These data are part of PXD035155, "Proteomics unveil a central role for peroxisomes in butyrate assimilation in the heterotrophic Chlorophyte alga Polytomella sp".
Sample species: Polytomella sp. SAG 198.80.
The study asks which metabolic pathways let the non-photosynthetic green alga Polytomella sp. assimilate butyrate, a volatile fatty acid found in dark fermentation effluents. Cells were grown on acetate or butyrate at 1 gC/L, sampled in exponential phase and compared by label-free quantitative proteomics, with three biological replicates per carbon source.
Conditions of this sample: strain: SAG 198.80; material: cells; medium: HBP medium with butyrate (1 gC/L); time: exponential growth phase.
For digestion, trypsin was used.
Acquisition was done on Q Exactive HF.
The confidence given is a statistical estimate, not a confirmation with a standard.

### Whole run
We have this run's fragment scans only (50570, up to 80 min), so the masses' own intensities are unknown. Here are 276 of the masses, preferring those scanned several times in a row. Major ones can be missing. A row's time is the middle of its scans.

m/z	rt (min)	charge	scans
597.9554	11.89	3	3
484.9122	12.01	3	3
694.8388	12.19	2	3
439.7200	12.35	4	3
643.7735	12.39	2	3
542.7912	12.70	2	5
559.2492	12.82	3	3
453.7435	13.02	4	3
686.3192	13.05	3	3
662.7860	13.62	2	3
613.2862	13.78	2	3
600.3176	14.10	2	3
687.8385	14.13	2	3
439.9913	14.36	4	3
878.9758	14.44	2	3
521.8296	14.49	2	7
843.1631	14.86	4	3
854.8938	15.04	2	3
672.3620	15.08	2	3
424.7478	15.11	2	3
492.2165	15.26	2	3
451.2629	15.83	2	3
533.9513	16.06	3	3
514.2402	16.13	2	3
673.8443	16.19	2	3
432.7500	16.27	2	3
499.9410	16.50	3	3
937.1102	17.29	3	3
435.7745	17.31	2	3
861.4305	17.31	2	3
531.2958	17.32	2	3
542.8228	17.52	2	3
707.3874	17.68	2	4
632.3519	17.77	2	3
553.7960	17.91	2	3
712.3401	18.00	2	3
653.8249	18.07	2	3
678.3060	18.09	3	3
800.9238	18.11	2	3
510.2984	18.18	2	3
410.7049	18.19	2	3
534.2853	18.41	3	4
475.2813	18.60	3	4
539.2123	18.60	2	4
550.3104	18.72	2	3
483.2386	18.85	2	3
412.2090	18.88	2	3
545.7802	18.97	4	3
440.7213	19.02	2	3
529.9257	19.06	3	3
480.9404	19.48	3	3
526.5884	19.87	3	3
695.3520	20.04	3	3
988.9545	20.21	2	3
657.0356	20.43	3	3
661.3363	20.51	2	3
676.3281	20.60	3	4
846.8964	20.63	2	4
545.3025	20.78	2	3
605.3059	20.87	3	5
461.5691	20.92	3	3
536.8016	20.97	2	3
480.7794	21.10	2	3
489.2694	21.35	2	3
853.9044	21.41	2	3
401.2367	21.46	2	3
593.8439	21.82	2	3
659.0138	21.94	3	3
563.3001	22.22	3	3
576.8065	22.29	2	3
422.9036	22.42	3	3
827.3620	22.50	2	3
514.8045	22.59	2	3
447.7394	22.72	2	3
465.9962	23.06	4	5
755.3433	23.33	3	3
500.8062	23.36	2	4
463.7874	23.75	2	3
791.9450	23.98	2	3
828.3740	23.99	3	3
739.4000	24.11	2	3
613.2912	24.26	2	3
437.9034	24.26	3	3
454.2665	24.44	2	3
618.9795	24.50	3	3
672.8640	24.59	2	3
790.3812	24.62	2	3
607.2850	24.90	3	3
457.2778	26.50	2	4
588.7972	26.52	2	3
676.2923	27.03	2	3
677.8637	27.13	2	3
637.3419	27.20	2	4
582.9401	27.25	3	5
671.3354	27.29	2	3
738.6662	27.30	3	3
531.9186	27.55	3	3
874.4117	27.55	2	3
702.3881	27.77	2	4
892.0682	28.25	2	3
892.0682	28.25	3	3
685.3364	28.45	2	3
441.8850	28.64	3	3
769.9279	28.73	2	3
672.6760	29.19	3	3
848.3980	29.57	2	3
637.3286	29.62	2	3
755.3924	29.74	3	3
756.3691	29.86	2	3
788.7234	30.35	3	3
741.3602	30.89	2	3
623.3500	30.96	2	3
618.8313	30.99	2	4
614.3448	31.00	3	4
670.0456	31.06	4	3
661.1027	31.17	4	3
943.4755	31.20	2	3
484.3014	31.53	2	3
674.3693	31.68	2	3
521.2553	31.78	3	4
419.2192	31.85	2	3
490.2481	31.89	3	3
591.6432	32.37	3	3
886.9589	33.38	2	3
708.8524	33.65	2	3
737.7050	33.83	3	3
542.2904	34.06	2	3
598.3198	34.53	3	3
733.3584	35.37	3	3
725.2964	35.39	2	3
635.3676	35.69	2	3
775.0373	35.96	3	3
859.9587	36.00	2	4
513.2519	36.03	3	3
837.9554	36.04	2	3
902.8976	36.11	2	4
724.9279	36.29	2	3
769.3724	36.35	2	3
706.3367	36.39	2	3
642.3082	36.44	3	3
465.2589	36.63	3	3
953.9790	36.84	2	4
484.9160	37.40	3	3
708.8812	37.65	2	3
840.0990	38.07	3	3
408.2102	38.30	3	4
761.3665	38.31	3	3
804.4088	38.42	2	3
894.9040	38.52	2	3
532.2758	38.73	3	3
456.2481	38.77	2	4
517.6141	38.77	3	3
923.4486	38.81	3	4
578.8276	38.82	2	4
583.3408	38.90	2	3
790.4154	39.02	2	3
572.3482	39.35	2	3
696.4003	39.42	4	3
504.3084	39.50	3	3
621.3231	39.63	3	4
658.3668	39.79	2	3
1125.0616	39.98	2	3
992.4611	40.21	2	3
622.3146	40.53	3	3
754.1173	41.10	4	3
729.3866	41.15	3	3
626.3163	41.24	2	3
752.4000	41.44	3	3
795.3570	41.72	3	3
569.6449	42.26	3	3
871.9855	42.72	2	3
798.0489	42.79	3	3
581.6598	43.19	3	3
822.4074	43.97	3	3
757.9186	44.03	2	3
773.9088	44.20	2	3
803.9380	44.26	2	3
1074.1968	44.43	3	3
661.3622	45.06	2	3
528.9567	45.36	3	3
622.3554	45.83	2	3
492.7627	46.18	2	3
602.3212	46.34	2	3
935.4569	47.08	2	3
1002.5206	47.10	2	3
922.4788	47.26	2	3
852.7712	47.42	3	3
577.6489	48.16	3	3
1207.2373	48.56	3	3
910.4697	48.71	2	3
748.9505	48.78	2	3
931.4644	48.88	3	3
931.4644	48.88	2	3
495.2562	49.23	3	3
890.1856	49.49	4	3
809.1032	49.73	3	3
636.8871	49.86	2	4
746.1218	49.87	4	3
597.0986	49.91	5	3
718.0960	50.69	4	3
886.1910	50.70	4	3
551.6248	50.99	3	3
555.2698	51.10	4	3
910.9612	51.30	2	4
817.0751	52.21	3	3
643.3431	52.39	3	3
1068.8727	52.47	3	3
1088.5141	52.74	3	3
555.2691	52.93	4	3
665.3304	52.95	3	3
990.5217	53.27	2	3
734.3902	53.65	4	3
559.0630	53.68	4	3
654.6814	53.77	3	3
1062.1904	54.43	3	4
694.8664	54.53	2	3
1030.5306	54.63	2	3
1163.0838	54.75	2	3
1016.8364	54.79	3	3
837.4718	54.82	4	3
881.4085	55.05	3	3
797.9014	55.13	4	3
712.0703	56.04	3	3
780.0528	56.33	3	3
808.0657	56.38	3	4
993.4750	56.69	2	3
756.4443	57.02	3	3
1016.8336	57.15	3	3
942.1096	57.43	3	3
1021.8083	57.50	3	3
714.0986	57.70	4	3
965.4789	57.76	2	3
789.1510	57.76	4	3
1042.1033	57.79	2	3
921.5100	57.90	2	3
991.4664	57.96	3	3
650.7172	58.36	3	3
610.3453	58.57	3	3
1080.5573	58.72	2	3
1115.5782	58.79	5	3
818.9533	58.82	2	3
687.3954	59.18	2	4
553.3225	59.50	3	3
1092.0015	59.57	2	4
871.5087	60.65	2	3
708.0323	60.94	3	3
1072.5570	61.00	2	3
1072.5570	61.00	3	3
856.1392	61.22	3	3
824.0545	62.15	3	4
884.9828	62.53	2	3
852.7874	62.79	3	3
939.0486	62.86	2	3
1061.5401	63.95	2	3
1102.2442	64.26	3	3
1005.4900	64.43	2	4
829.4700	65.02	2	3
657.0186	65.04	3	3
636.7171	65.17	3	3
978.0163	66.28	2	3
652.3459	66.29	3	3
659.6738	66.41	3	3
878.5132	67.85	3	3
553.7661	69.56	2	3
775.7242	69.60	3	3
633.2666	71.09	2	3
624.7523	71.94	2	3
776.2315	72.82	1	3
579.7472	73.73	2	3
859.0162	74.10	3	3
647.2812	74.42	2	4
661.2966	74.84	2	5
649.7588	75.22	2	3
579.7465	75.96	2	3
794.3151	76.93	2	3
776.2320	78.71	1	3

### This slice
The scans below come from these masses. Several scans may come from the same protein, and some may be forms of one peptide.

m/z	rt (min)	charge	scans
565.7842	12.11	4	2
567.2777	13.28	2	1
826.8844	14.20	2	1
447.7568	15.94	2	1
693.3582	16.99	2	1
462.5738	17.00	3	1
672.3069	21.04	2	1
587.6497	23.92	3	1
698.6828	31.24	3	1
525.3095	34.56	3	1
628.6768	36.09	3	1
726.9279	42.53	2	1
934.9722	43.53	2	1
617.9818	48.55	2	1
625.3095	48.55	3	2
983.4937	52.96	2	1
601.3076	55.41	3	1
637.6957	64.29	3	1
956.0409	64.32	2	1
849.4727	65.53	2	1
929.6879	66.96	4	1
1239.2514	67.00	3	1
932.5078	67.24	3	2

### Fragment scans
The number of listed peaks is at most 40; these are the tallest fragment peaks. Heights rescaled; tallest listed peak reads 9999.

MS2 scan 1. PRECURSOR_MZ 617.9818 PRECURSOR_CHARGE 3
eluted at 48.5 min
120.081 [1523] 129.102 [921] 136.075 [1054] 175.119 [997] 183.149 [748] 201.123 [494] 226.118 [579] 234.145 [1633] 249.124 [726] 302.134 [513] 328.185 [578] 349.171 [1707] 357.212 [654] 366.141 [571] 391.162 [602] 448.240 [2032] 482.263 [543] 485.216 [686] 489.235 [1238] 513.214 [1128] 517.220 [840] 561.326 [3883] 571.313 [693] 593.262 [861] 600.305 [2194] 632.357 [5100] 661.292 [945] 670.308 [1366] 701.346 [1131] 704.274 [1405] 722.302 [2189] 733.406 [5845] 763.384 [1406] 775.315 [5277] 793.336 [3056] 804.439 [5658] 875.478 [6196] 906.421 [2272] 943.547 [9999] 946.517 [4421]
Potential peptides:
#1 FENTTEALAAATALVDSK (confidence 0.99)
Fragment assignments:
120.081,immonium F
129.102,y1-H2O
234.145,y2
249.124,a2
302.134,int(TEA)
328.185,int(LVD)
349.171,y3
357.212,int(ATAL)
391.162,b3
448.240,y4
561.326,y5
593.262,b5
632.357,y6
722.302,b6
733.406,y7
775.315,b7-H2O
793.336,b7
804.439,y8
875.478,y9
906.421,b8
946.517,y10

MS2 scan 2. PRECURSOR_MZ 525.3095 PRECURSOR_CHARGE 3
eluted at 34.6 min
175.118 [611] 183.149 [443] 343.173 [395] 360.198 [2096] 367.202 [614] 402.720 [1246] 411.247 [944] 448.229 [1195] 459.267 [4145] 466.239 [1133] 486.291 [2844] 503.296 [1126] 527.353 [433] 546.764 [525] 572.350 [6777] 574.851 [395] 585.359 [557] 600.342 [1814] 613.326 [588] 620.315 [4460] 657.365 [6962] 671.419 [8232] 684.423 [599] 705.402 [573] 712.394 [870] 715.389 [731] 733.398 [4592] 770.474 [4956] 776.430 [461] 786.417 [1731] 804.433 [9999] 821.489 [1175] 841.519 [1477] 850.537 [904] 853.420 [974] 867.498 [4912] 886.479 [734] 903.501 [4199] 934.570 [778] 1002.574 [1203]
Potential peptides:
#1 HNLTPGLAVVLVGQR (confidence 0.99)
Fragment assignments:
175.118,y1
343.173,y3-NH3
360.198,y3
367.202,b7^2
402.720,b8^2
448.229,b4-H2O
459.267,y4
466.239,b4
572.350,y5
620.315,b6
671.419,y6
705.402,a7
715.389,b7-H2O
733.398,b7
786.417,b8-H2O
804.433,b8
841.519,y8
886.479,b9-NH3
903.501,b9
1002.574,b10

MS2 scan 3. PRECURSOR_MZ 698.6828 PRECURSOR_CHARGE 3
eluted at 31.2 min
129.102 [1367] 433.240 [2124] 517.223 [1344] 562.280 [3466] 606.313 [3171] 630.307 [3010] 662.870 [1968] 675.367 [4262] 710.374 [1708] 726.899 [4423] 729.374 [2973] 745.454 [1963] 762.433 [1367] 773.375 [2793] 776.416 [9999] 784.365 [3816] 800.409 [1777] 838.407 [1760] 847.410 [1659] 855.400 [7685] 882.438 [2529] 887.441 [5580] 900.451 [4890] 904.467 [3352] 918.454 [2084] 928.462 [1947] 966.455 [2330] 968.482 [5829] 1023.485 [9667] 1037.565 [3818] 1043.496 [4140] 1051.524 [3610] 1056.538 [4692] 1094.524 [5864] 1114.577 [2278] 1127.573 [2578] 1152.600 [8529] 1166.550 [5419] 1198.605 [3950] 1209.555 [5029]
Potential peptides:
#1 LKDASDVAQDFQTLESAQK (confidence 0.99)
Fragment assignments:
129.102,y1-H2O
433.240,y4
562.280,y5
630.307,b6
675.367,y6
729.374,b7
776.416,y7
800.409,b8
887.441,y8-NH3
904.467,y8
928.462,b9
1043.496,b10
1051.524,y9
1166.550,y10

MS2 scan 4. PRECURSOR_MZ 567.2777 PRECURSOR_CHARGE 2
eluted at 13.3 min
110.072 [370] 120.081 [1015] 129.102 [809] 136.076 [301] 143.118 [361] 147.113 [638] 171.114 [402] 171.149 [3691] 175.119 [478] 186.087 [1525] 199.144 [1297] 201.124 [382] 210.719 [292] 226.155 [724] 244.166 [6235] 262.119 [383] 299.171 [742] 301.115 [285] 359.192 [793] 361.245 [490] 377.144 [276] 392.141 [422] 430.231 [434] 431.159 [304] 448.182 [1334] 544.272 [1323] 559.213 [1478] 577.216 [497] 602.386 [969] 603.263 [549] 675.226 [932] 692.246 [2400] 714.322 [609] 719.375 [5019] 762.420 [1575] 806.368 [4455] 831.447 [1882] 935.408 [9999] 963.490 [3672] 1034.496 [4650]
Potential peptides:
#1 VVEDFNADPK (confidence 0.99)
Fragment assignments:
120.081,immonium F
129.102,y1-H2O
147.113,y1
171.149,a2
186.087,int(NA)
199.144,b2
226.155,y2-H2O
244.166,y2
262.119,int(FN)
301.115,int(NAD)
359.192,y3
377.144,int(DFN)
430.231,y4
448.182,int(DFNA)
544.272,y5
806.368,y7
935.408,y8

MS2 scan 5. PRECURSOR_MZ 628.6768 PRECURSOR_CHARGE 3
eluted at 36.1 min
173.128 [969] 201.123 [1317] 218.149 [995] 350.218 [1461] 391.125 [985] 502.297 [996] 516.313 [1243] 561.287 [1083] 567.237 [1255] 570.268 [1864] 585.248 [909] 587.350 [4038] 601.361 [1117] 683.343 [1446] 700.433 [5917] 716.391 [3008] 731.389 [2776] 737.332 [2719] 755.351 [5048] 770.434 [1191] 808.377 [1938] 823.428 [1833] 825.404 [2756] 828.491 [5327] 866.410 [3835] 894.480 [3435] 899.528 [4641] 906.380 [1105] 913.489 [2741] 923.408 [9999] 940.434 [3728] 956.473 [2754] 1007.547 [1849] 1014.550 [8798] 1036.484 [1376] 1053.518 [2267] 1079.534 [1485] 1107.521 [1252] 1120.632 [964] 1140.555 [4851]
Potential peptides:
#1 GDW(+31.99)IKPGAVVIDVGINAK (confidence 0.35)
Fragment assignments:
201.123,y2-NH3
218.149,y2
391.125,b3
502.297,y5
601.361,y6
683.343,b13-NH3^2
716.391,y7
956.473,b9

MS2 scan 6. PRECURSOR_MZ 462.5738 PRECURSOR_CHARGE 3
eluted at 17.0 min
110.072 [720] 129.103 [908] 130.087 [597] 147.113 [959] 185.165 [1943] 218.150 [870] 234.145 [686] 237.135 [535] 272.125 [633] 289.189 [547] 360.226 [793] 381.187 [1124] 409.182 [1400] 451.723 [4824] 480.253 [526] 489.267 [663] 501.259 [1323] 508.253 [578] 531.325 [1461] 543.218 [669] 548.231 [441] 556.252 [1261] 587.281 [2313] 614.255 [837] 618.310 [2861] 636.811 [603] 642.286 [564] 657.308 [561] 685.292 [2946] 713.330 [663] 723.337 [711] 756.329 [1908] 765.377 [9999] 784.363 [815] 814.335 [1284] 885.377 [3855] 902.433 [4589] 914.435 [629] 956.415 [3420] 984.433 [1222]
Potential peptides:
#1 LVGDVHFEEAAAK (confidence 0.99)
Fragment assignments:
110.072,immonium H
129.103,y1-H2O
130.087,y1-NH3
147.113,y1
185.165,a2
218.150,y2
237.135,int(VH)
272.125,int(VGD)
289.189,y3
360.226,y4
409.182,int(GDVH)
451.723,y8^2
489.267,y5
501.259,y9^2
543.218,int(HFEE)
587.281,y11^2
618.310,y6
636.811,y12^2
765.377,y7
902.433,y8

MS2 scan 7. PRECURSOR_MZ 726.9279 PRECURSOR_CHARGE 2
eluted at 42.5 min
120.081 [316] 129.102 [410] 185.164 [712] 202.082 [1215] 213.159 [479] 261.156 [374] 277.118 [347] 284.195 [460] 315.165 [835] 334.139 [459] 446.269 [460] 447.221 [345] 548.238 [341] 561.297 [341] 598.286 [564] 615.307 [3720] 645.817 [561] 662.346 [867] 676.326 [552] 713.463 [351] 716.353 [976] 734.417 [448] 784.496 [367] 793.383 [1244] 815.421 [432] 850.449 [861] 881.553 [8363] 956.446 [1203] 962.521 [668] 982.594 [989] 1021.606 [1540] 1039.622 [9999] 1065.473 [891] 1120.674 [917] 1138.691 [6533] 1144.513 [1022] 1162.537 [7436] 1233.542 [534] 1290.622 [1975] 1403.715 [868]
Potential peptides:
#1 SNIVGTPAALLLQR (confidence 0.99)
Fragment assignments:
185.164,int(IV-CO)
202.082,b2
213.159,int(IV)
315.165,b3
713.463,y6
784.496,y7
881.553,y8
982.594,y9
1021.606,y10-H2O
1039.622,y10
1120.674,y11-H2O
1138.691,y11

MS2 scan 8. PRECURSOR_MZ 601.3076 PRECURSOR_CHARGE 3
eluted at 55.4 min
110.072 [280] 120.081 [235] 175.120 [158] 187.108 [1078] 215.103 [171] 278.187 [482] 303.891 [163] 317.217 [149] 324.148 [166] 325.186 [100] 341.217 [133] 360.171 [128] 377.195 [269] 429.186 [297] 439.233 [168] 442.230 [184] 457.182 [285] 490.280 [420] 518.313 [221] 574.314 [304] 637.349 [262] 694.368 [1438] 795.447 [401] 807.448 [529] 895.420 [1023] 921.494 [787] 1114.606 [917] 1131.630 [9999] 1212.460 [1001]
Potential peptides:
#1 DVDGFHPLNLGFLAMR (confidence 0.99)
Fragment assignments:
110.072,immonium H
120.081,immonium F
175.120,y1
187.108,a2
215.103,b2
325.186,int(PLN)
341.217,int(LNL)
360.171,y3-NH3
377.195,y3
457.182,int(DGFH)
490.280,y4
637.349,y5
694.368,y6
807.448,y7
921.494,y8
1114.606,y10-NH3
1131.630,y10

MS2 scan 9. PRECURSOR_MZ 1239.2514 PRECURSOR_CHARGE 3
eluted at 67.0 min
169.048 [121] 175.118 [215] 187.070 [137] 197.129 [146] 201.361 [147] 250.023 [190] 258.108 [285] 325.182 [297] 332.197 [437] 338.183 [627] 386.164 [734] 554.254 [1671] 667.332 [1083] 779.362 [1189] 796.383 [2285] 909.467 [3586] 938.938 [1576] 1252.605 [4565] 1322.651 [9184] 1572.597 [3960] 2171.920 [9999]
Potential peptides:
#1 DAAQISM(+15.99)GTEISQDDLSNIQM(+15.99)LADQVIELSEYR (confidence 0.90)
Fragment assignments:
175.118,y1
187.070,b2
258.108,b3
338.183,y2
386.164,b4
554.254,y4
667.332,y5
779.362,y6-NH3
796.383,y6
909.467,y7
1322.651,y11

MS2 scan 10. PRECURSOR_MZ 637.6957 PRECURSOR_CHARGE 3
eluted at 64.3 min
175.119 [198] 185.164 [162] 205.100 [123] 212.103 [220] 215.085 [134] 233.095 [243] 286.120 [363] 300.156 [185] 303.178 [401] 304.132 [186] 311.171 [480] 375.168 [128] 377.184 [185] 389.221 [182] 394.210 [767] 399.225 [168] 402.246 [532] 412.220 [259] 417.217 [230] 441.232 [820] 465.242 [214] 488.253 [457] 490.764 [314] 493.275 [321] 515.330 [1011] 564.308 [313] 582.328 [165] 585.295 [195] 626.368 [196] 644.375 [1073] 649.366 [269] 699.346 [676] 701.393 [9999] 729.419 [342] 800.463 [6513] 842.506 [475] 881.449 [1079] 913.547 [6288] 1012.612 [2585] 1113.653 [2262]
Potential peptides:
#1 MTAIAPNVTVLVGELVGAR (confidence 0.99)
Fragment assignments:
175.119,y1
205.100,a2
212.103,int(PN)
215.085,b2-H2O
233.095,b2
286.120,b3-H2O
300.156,int(GEL)
303.178,y3
304.132,b3
311.171,int(PNV)
389.221,a4
399.225,int(LVGE)
402.246,y4
412.220,int(PNVT)
417.217,b4
488.253,b5
515.330,y5
626.368,y6-H2O
644.375,y6
699.346,b7
701.393,y7
800.463,y8
881.449,b9-H2O
913.547,y9
1012.612,y10
1113.653,y11

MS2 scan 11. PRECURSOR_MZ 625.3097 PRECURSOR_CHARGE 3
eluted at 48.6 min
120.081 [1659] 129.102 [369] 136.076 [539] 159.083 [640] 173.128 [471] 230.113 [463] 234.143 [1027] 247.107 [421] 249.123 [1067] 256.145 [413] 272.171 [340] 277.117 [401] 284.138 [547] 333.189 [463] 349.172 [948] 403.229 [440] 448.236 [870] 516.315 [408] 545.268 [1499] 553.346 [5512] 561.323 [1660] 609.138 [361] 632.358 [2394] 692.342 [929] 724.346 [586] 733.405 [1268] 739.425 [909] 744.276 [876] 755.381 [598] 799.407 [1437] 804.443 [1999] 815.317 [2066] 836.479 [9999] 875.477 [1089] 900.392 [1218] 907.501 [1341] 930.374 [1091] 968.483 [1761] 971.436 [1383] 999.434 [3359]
Relative to scan 1, the neutral mass is about 21.98 Da heavier. Recurring here: scan 1's y2, y3, y4, y5, y6, y7, y8 and y9. Shifted by that mass: that scan's b6 to 744.276, b7 to 815.317.
Potential peptides:
#1 FENTTEALAAATALVDSK, carrying a sodium ion in place of a proton (+21.982 Da) at an undetermined site (confidence 0.90)
Fragment assignments:
120.081,immonium F
129.102,y1-H2O
234.143,y2
249.123,a2
277.117,b2
349.172,y3
448.236,y4
561.323,y5
632.358,y6
733.405,y7
744.276,b6
799.407,y16^2
804.443,y8
815.317,b7
875.477,y9
971.436,a9
999.434,b9

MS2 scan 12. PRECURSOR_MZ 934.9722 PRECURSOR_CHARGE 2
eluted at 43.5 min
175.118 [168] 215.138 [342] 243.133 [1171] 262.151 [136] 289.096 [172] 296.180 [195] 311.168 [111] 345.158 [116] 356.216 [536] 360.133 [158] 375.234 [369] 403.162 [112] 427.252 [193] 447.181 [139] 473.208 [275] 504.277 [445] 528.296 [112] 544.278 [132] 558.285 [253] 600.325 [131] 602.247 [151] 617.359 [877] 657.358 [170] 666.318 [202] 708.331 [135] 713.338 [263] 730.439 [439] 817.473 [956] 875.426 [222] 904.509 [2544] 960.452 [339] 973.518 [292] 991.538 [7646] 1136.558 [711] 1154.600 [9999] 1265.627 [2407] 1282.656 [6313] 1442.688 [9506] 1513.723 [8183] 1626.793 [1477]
Potential peptides:
#1 LEIAC(+57.02)QYSSSILELSR (confidence 0.99)
Fragment assignments:
175.118,y1
215.138,a2
243.133,b2
262.151,y2
289.096,int(C(+57.02)Q)
345.158,int(IAC(+57.02))
356.216,b3
360.133,int(AC(+57.02)Q)
375.234,y3
427.252,b4
504.277,y4
617.359,y5
713.338,y12-NH3^2
730.439,y6
817.473,y7
904.509,y8
973.518,y9-H2O
991.538,y9
1154.600,y10
1265.627,y11-NH3
1282.656,y11
1442.688,y12
1513.723,y13

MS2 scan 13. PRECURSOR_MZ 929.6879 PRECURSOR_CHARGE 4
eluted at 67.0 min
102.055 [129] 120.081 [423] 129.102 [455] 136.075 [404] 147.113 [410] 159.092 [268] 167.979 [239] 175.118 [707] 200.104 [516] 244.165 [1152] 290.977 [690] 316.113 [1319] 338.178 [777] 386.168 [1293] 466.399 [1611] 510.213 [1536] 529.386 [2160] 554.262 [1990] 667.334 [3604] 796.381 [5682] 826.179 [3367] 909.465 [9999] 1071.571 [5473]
The same neutral mass as scan 9, in a different charge state and at about the same time. The peaks in common include scan 9's b4, y1, y2, y4, y5, y6 and y7.
Potential peptides:
#1 DAAQISM(+15.99)GTEISQDDLSNIQM(+15.99)LADQVIELSEYR (confidence 0.60)
Fragment assignments:
102.055,immonium E
136.075,immonium Y
175.118,y1
200.104,int(AQ)
338.178,y2
386.168,b4
554.262,y4
667.334,y5
796.381,y6
909.465,y7

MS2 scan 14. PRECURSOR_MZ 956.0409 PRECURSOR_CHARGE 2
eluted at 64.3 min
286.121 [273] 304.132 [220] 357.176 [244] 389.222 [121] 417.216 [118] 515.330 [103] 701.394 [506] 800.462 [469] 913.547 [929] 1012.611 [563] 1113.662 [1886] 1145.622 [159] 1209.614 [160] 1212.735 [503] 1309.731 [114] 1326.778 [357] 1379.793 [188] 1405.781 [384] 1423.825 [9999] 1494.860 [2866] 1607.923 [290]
Same neutral mass as scan 10, in a different charge state and at about the same time. The peaks in common include scan 10's b3, b4, y5, y7, y8, y9, y10 and y11.
Potential peptides:
#1 MTAIAPNVTVLVGELVGAR (confidence 0.99)
Fragment assignments:
286.121,b3-H2O
304.132,b3
389.222,a4
417.216,b4
515.330,y5
701.394,y7
800.462,y8
913.547,y9
1012.611,y10
1113.662,y11
1212.735,y12
1326.778,y13
1423.825,y14
1494.860,y15

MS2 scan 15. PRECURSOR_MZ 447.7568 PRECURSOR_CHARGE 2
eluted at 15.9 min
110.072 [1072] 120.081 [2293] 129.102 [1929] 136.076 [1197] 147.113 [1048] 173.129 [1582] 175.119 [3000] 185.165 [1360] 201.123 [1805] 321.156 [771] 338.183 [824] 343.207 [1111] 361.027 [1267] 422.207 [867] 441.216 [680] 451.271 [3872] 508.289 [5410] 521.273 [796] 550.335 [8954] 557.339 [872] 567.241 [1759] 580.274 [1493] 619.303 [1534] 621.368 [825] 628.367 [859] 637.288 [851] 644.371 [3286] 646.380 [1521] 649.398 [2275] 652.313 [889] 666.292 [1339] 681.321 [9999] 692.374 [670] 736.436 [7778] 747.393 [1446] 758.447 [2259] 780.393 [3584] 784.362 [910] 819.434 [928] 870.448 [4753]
Potential peptides:
#1 GTSVVLYR (confidence 0.99)
Fragment assignments:
136.076,immonium Y
175.119,y1
321.156,y2-NH3
338.183,y2
451.271,y3
550.335,y4
649.398,y5
736.436,y6

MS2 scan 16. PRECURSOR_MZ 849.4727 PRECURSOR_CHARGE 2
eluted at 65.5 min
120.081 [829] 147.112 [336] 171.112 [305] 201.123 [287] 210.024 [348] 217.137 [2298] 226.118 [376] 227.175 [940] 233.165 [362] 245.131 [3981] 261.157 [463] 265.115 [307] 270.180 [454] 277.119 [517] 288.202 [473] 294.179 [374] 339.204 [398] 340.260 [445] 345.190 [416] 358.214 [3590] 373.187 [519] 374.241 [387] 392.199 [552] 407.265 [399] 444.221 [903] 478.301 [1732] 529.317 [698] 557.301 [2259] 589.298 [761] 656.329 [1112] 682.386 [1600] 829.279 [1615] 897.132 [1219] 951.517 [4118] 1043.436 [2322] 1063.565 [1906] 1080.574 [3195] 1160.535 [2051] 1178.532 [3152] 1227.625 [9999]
Potential peptides:
#1 MLLLFETPAGFALFK (confidence 0.99)
Fragment assignments:
120.081,immonium F
147.112,y1
217.137,a2
226.118,int(PAG)
227.175,int(LL)
233.165,int(LF-CO)
245.131,b2
261.157,int(LF)
277.119,int(FE)
294.179,y2
340.260,int(LLL)
358.214,b3
373.187,int(PAGF)
374.241,int(LLF)
407.265,y3
444.221,int(PAGFA)
478.301,y4
682.386,y6
951.517,y9
1063.565,y10-NH3
1080.574,y10
1227.625,y11

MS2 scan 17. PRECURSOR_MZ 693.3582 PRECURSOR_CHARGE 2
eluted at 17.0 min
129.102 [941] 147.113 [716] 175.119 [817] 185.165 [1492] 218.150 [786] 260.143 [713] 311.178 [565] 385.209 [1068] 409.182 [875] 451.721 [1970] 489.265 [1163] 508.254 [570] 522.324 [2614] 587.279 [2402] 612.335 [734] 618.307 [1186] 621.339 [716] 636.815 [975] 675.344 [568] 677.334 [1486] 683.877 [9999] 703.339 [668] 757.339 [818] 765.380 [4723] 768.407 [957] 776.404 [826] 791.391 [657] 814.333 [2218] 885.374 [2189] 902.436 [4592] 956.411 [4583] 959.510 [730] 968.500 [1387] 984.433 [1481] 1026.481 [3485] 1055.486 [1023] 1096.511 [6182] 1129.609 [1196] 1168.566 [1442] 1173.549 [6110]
Same neutral mass as scan 6, at another charge and at about the same time. Recurring here: that scan's y2, y5, y6, y7, y8, y8^2, y11^2 and y12^2.
Potential peptides:
#1 LVGDVHFEEAAAK (confidence 0.99)
Fragment assignments:
129.102,y1-H2O
147.113,y1
185.165,a2
218.150,y2
385.209,b4
409.182,int(GDVH)
451.721,y8^2
489.265,y5
587.279,y11^2
618.307,y6
621.339,b6
636.815,y12^2
765.380,y7
768.407,b7
902.436,y8
1026.481,b9
1168.566,b11
1173.549,y11

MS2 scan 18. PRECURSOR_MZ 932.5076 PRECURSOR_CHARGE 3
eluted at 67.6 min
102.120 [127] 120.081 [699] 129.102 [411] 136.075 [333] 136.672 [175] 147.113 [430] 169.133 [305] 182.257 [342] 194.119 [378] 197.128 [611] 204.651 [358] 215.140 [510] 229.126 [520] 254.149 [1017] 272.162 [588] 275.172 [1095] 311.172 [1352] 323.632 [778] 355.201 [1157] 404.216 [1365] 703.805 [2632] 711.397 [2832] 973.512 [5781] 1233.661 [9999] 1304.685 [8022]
Potential peptides:
#1 ASLITPVPGGVGPMTIAM(+15.99)LLQNTLEGAK (confidence 0.90)
Fragment assignments:
129.102,y1-H2O
147.113,y1
169.133,int(PV-CO)
197.128,int(PV)
215.140,int(IT)
254.149,b3-H2O
272.162,b3
275.172,y3
311.172,int(VPGG)
404.216,y4
973.512,y9
1233.661,y11
1304.685,y12

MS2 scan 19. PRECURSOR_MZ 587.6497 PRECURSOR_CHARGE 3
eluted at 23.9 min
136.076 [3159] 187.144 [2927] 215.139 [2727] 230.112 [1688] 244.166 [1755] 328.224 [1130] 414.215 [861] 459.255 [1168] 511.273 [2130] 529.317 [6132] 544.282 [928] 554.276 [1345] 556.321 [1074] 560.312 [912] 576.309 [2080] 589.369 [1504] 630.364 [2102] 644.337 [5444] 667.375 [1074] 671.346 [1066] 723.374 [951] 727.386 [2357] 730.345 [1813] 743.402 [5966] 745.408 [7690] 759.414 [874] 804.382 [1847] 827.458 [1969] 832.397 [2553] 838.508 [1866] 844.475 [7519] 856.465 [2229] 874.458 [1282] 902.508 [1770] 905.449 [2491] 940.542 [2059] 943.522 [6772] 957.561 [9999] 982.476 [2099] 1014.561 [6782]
Potential peptides:
#1 YGLIYHASLVGQSQPK (confidence 0.99)
Fragment assignments:
136.076,immonium Y
244.166,y2
414.215,int(IYH)
459.255,y4
576.309,y11^2
644.337,y6
743.402,y7
905.449,b8
943.522,y9
1014.561,y10

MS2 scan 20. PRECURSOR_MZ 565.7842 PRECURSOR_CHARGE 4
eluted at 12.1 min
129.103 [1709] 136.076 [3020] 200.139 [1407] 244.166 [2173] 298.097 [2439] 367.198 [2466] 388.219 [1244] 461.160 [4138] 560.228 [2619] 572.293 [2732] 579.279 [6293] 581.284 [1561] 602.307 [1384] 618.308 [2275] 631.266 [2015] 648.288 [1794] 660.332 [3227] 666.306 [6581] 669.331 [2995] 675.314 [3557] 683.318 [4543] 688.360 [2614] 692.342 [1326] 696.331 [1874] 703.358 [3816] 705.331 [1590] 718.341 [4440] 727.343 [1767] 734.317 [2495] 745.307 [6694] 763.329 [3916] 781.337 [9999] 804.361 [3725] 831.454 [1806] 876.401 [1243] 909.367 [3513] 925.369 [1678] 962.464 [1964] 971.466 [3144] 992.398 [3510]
Potential peptides: unknown

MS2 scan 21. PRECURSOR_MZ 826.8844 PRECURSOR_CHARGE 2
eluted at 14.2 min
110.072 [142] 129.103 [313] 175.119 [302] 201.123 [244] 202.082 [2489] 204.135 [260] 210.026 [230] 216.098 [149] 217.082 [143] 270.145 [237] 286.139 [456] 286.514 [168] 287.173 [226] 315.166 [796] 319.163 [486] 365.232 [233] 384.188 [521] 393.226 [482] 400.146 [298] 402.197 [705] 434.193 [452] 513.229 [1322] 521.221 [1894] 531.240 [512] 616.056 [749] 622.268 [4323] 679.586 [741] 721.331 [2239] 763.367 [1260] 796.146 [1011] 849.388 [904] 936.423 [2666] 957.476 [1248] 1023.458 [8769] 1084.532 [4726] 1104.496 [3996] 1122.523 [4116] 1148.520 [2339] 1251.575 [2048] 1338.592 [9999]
Potential peptides:
#1 SNISEVSSQVTSDDGK (confidence 0.99)
Fragment assignments:
129.103,y1-H2O
201.123,int(IS)
202.082,b2
204.135,y2
216.098,int(SQ)
217.082,int(SE)
287.173,a3
315.166,b3
319.163,y3
384.188,b4-H2O
402.197,b4
434.193,y4
513.229,b5-H2O
521.221,y5
531.240,b5
622.268,y6
721.331,y7
849.388,y8
936.423,y9
1023.458,y10
1104.496,y11-H2O
1122.523,y11
1251.575,y12
1338.592,y13

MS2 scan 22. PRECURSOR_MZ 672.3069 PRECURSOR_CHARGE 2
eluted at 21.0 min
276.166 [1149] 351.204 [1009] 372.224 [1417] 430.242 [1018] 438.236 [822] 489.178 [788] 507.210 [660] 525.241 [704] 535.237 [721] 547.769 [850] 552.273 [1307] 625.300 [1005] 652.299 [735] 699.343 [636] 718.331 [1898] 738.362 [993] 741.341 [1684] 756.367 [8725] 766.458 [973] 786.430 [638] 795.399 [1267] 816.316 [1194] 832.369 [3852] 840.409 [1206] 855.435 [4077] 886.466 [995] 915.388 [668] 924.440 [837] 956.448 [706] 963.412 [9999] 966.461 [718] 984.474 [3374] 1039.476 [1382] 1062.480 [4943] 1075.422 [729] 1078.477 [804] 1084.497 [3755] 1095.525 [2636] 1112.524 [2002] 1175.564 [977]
Potential peptides:
#1 AC(+57.02)QEVGFNSFGK (confidence 0.99)
Fragment assignments:
351.204,y3
438.236,y4
489.178,b4
547.769,y10-H2O^2
552.273,y5
699.343,y6
738.362,y7-H2O
756.367,y7
855.435,y8
966.461,y9-H2O
984.474,y9
1095.525,y10-NH3
1112.524,y10

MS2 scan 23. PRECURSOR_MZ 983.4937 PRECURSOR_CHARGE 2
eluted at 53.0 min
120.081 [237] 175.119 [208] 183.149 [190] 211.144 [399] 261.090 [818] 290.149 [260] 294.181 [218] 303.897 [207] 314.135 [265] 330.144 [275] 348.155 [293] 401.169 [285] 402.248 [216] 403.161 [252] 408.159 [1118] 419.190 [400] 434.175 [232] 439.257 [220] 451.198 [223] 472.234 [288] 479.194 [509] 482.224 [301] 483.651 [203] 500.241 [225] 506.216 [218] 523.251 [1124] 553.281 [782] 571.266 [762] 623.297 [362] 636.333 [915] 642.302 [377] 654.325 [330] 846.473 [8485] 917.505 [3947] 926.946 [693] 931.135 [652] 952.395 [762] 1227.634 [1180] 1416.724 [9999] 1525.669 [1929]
Potential peptides:
#1 MEFAAPTDSVAPLINDFK (confidence 0.90)
Fragment assignments:
120.081,immonium F
183.149,int(PL-CO)
211.144,int(PL)
261.090,b2
290.149,int(FAA)
294.181,y2
314.135,int(PTD)
330.144,int(EFA-H2O)
348.155,int(EFA)
401.169,int(PTDS)
408.159,b3
419.190,int(EFAA)
451.198,a4
479.194,b4
523.251,y4
636.333,y5
846.473,y7
917.505,y8
1416.724,y13

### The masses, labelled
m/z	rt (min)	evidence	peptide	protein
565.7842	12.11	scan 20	not assigned	-
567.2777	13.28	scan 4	VVEDFNADPK	Tetrahydrofolate dehydrogenase/cyclohydrolase (A6XGU7)
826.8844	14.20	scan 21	SNISEVSSQVTSDDGK	Large ribosomal subunit protein bL9c (A0A7S0V342)
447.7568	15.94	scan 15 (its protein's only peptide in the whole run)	GTSVVLYR	sphinganine-1-phosphate aldolase (A0A7S0UXN3) (rests on one peptide)
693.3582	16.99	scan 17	LVGDVHFEEAAAK	Tetrahydrofolate dehydrogenase/cyclohydrolase (A6XGU7)
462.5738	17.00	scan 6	LVGDVHFEEAAAK	Tetrahydrofolate dehydrogenase/cyclohydrolase (A6XGU7)
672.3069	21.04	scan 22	AC(+57.02)QEVGFNSFGK	Tetrahydrofolate dehydrogenase/cyclohydrolase (A6XGU7)
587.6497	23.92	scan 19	YGLIYHASLVGQSQPK	Nop domain-containing protein (A0A7S0YG14)
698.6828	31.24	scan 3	LKDASDVAQDFQTLESAQK	Nop domain-containing protein (A0A7S0YG14)
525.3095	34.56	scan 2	HNLTPGLAVVLVGQR	Tetrahydrofolate dehydrogenase/cyclohydrolase (A6XGU7)
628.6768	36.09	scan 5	GDW(+31.99)IKPGAVVIDVGINAK (only a guess)	Tetrahydrofolate dehydrogenase/cyclohydrolase (A6XGU7), if the peptide is right
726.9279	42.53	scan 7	SNIVGTPAALLLQR	Tetrahydrofolate dehydrogenase/cyclohydrolase (A6XGU7)
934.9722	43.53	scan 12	LEIAC(+57.02)QYSSSILELSR	Nop domain-containing protein (A0A7S0YG14)
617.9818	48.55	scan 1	FENTTEALAAATALVDSK	Nop domain-containing protein (A0A7S0YG14)
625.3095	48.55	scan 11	FENTTEALAAATALVDSK with a sodium ion in place of a proton (+21.982 Da) (unlocalised)	Nop domain-containing protein (A0A7S0YG14)
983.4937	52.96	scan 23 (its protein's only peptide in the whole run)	MEFAAPTDSVAPLINDFK	Mitochondrial ribosomal protein S6 (A0A7S0YER5) (rests on one peptide)
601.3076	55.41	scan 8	DVDGFHPLNLGFLAMR	Tetrahydrofolate dehydrogenase/cyclohydrolase (A6XGU7)
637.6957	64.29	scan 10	MTAIAPNVTVLVGELVGAR	Nop domain-containing protein (A0A7S0YG14)
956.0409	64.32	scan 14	MTAIAPNVTVLVGELVGAR	Nop domain-containing protein (A0A7S0YG14)
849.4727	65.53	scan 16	MLLLFETPAGFALFK	Nop domain-containing protein (A0A7S0YG14)
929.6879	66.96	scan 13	DAAQISM(+15.99)GTEISQDDLSNIQM(+15.99)LADQVIELSEYR (uncertain)	Nop domain-containing protein (A0A7S0YG14), if the peptide is right
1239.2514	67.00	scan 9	DAAQISM(+15.99)GTEISQDDLSNIQM(+15.99)LADQVIELSEYR	Nop domain-containing protein (A0A7S0YG14)
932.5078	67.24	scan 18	ASLITPVPGGVGPMTIAM(+15.99)LLQNTLEGAK	Tetrahydrofolate dehydrogenase/cyclohydrolase (A6XGU7)

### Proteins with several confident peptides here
- Scans 1, 3, 9, 10, 11, 12, 14, 16 and 19: 7 peptides of Nop domain-containing protein (PPAR00522_LOCUS10683, A0A7S0YG14, Polytomella parva). These scans cover residues 1-15, 21-39, 49-66, 99-114, 233-265, 276-294 and 335-350 of its 446 residues. Scan 13 may belong here too.
- Scans 2, 4, 6, 7, 8, 17, 18 and 22: 7 peptides of Tetrahydrofolate dehydrogenase/cyclohydrolase (A6XGU7, Polytomella parva). These scans cover residues 53-67, 80-91, 105-114, 142-157, 193-206 and 271-311 of its 316 residues. Scan 5 may belong here too.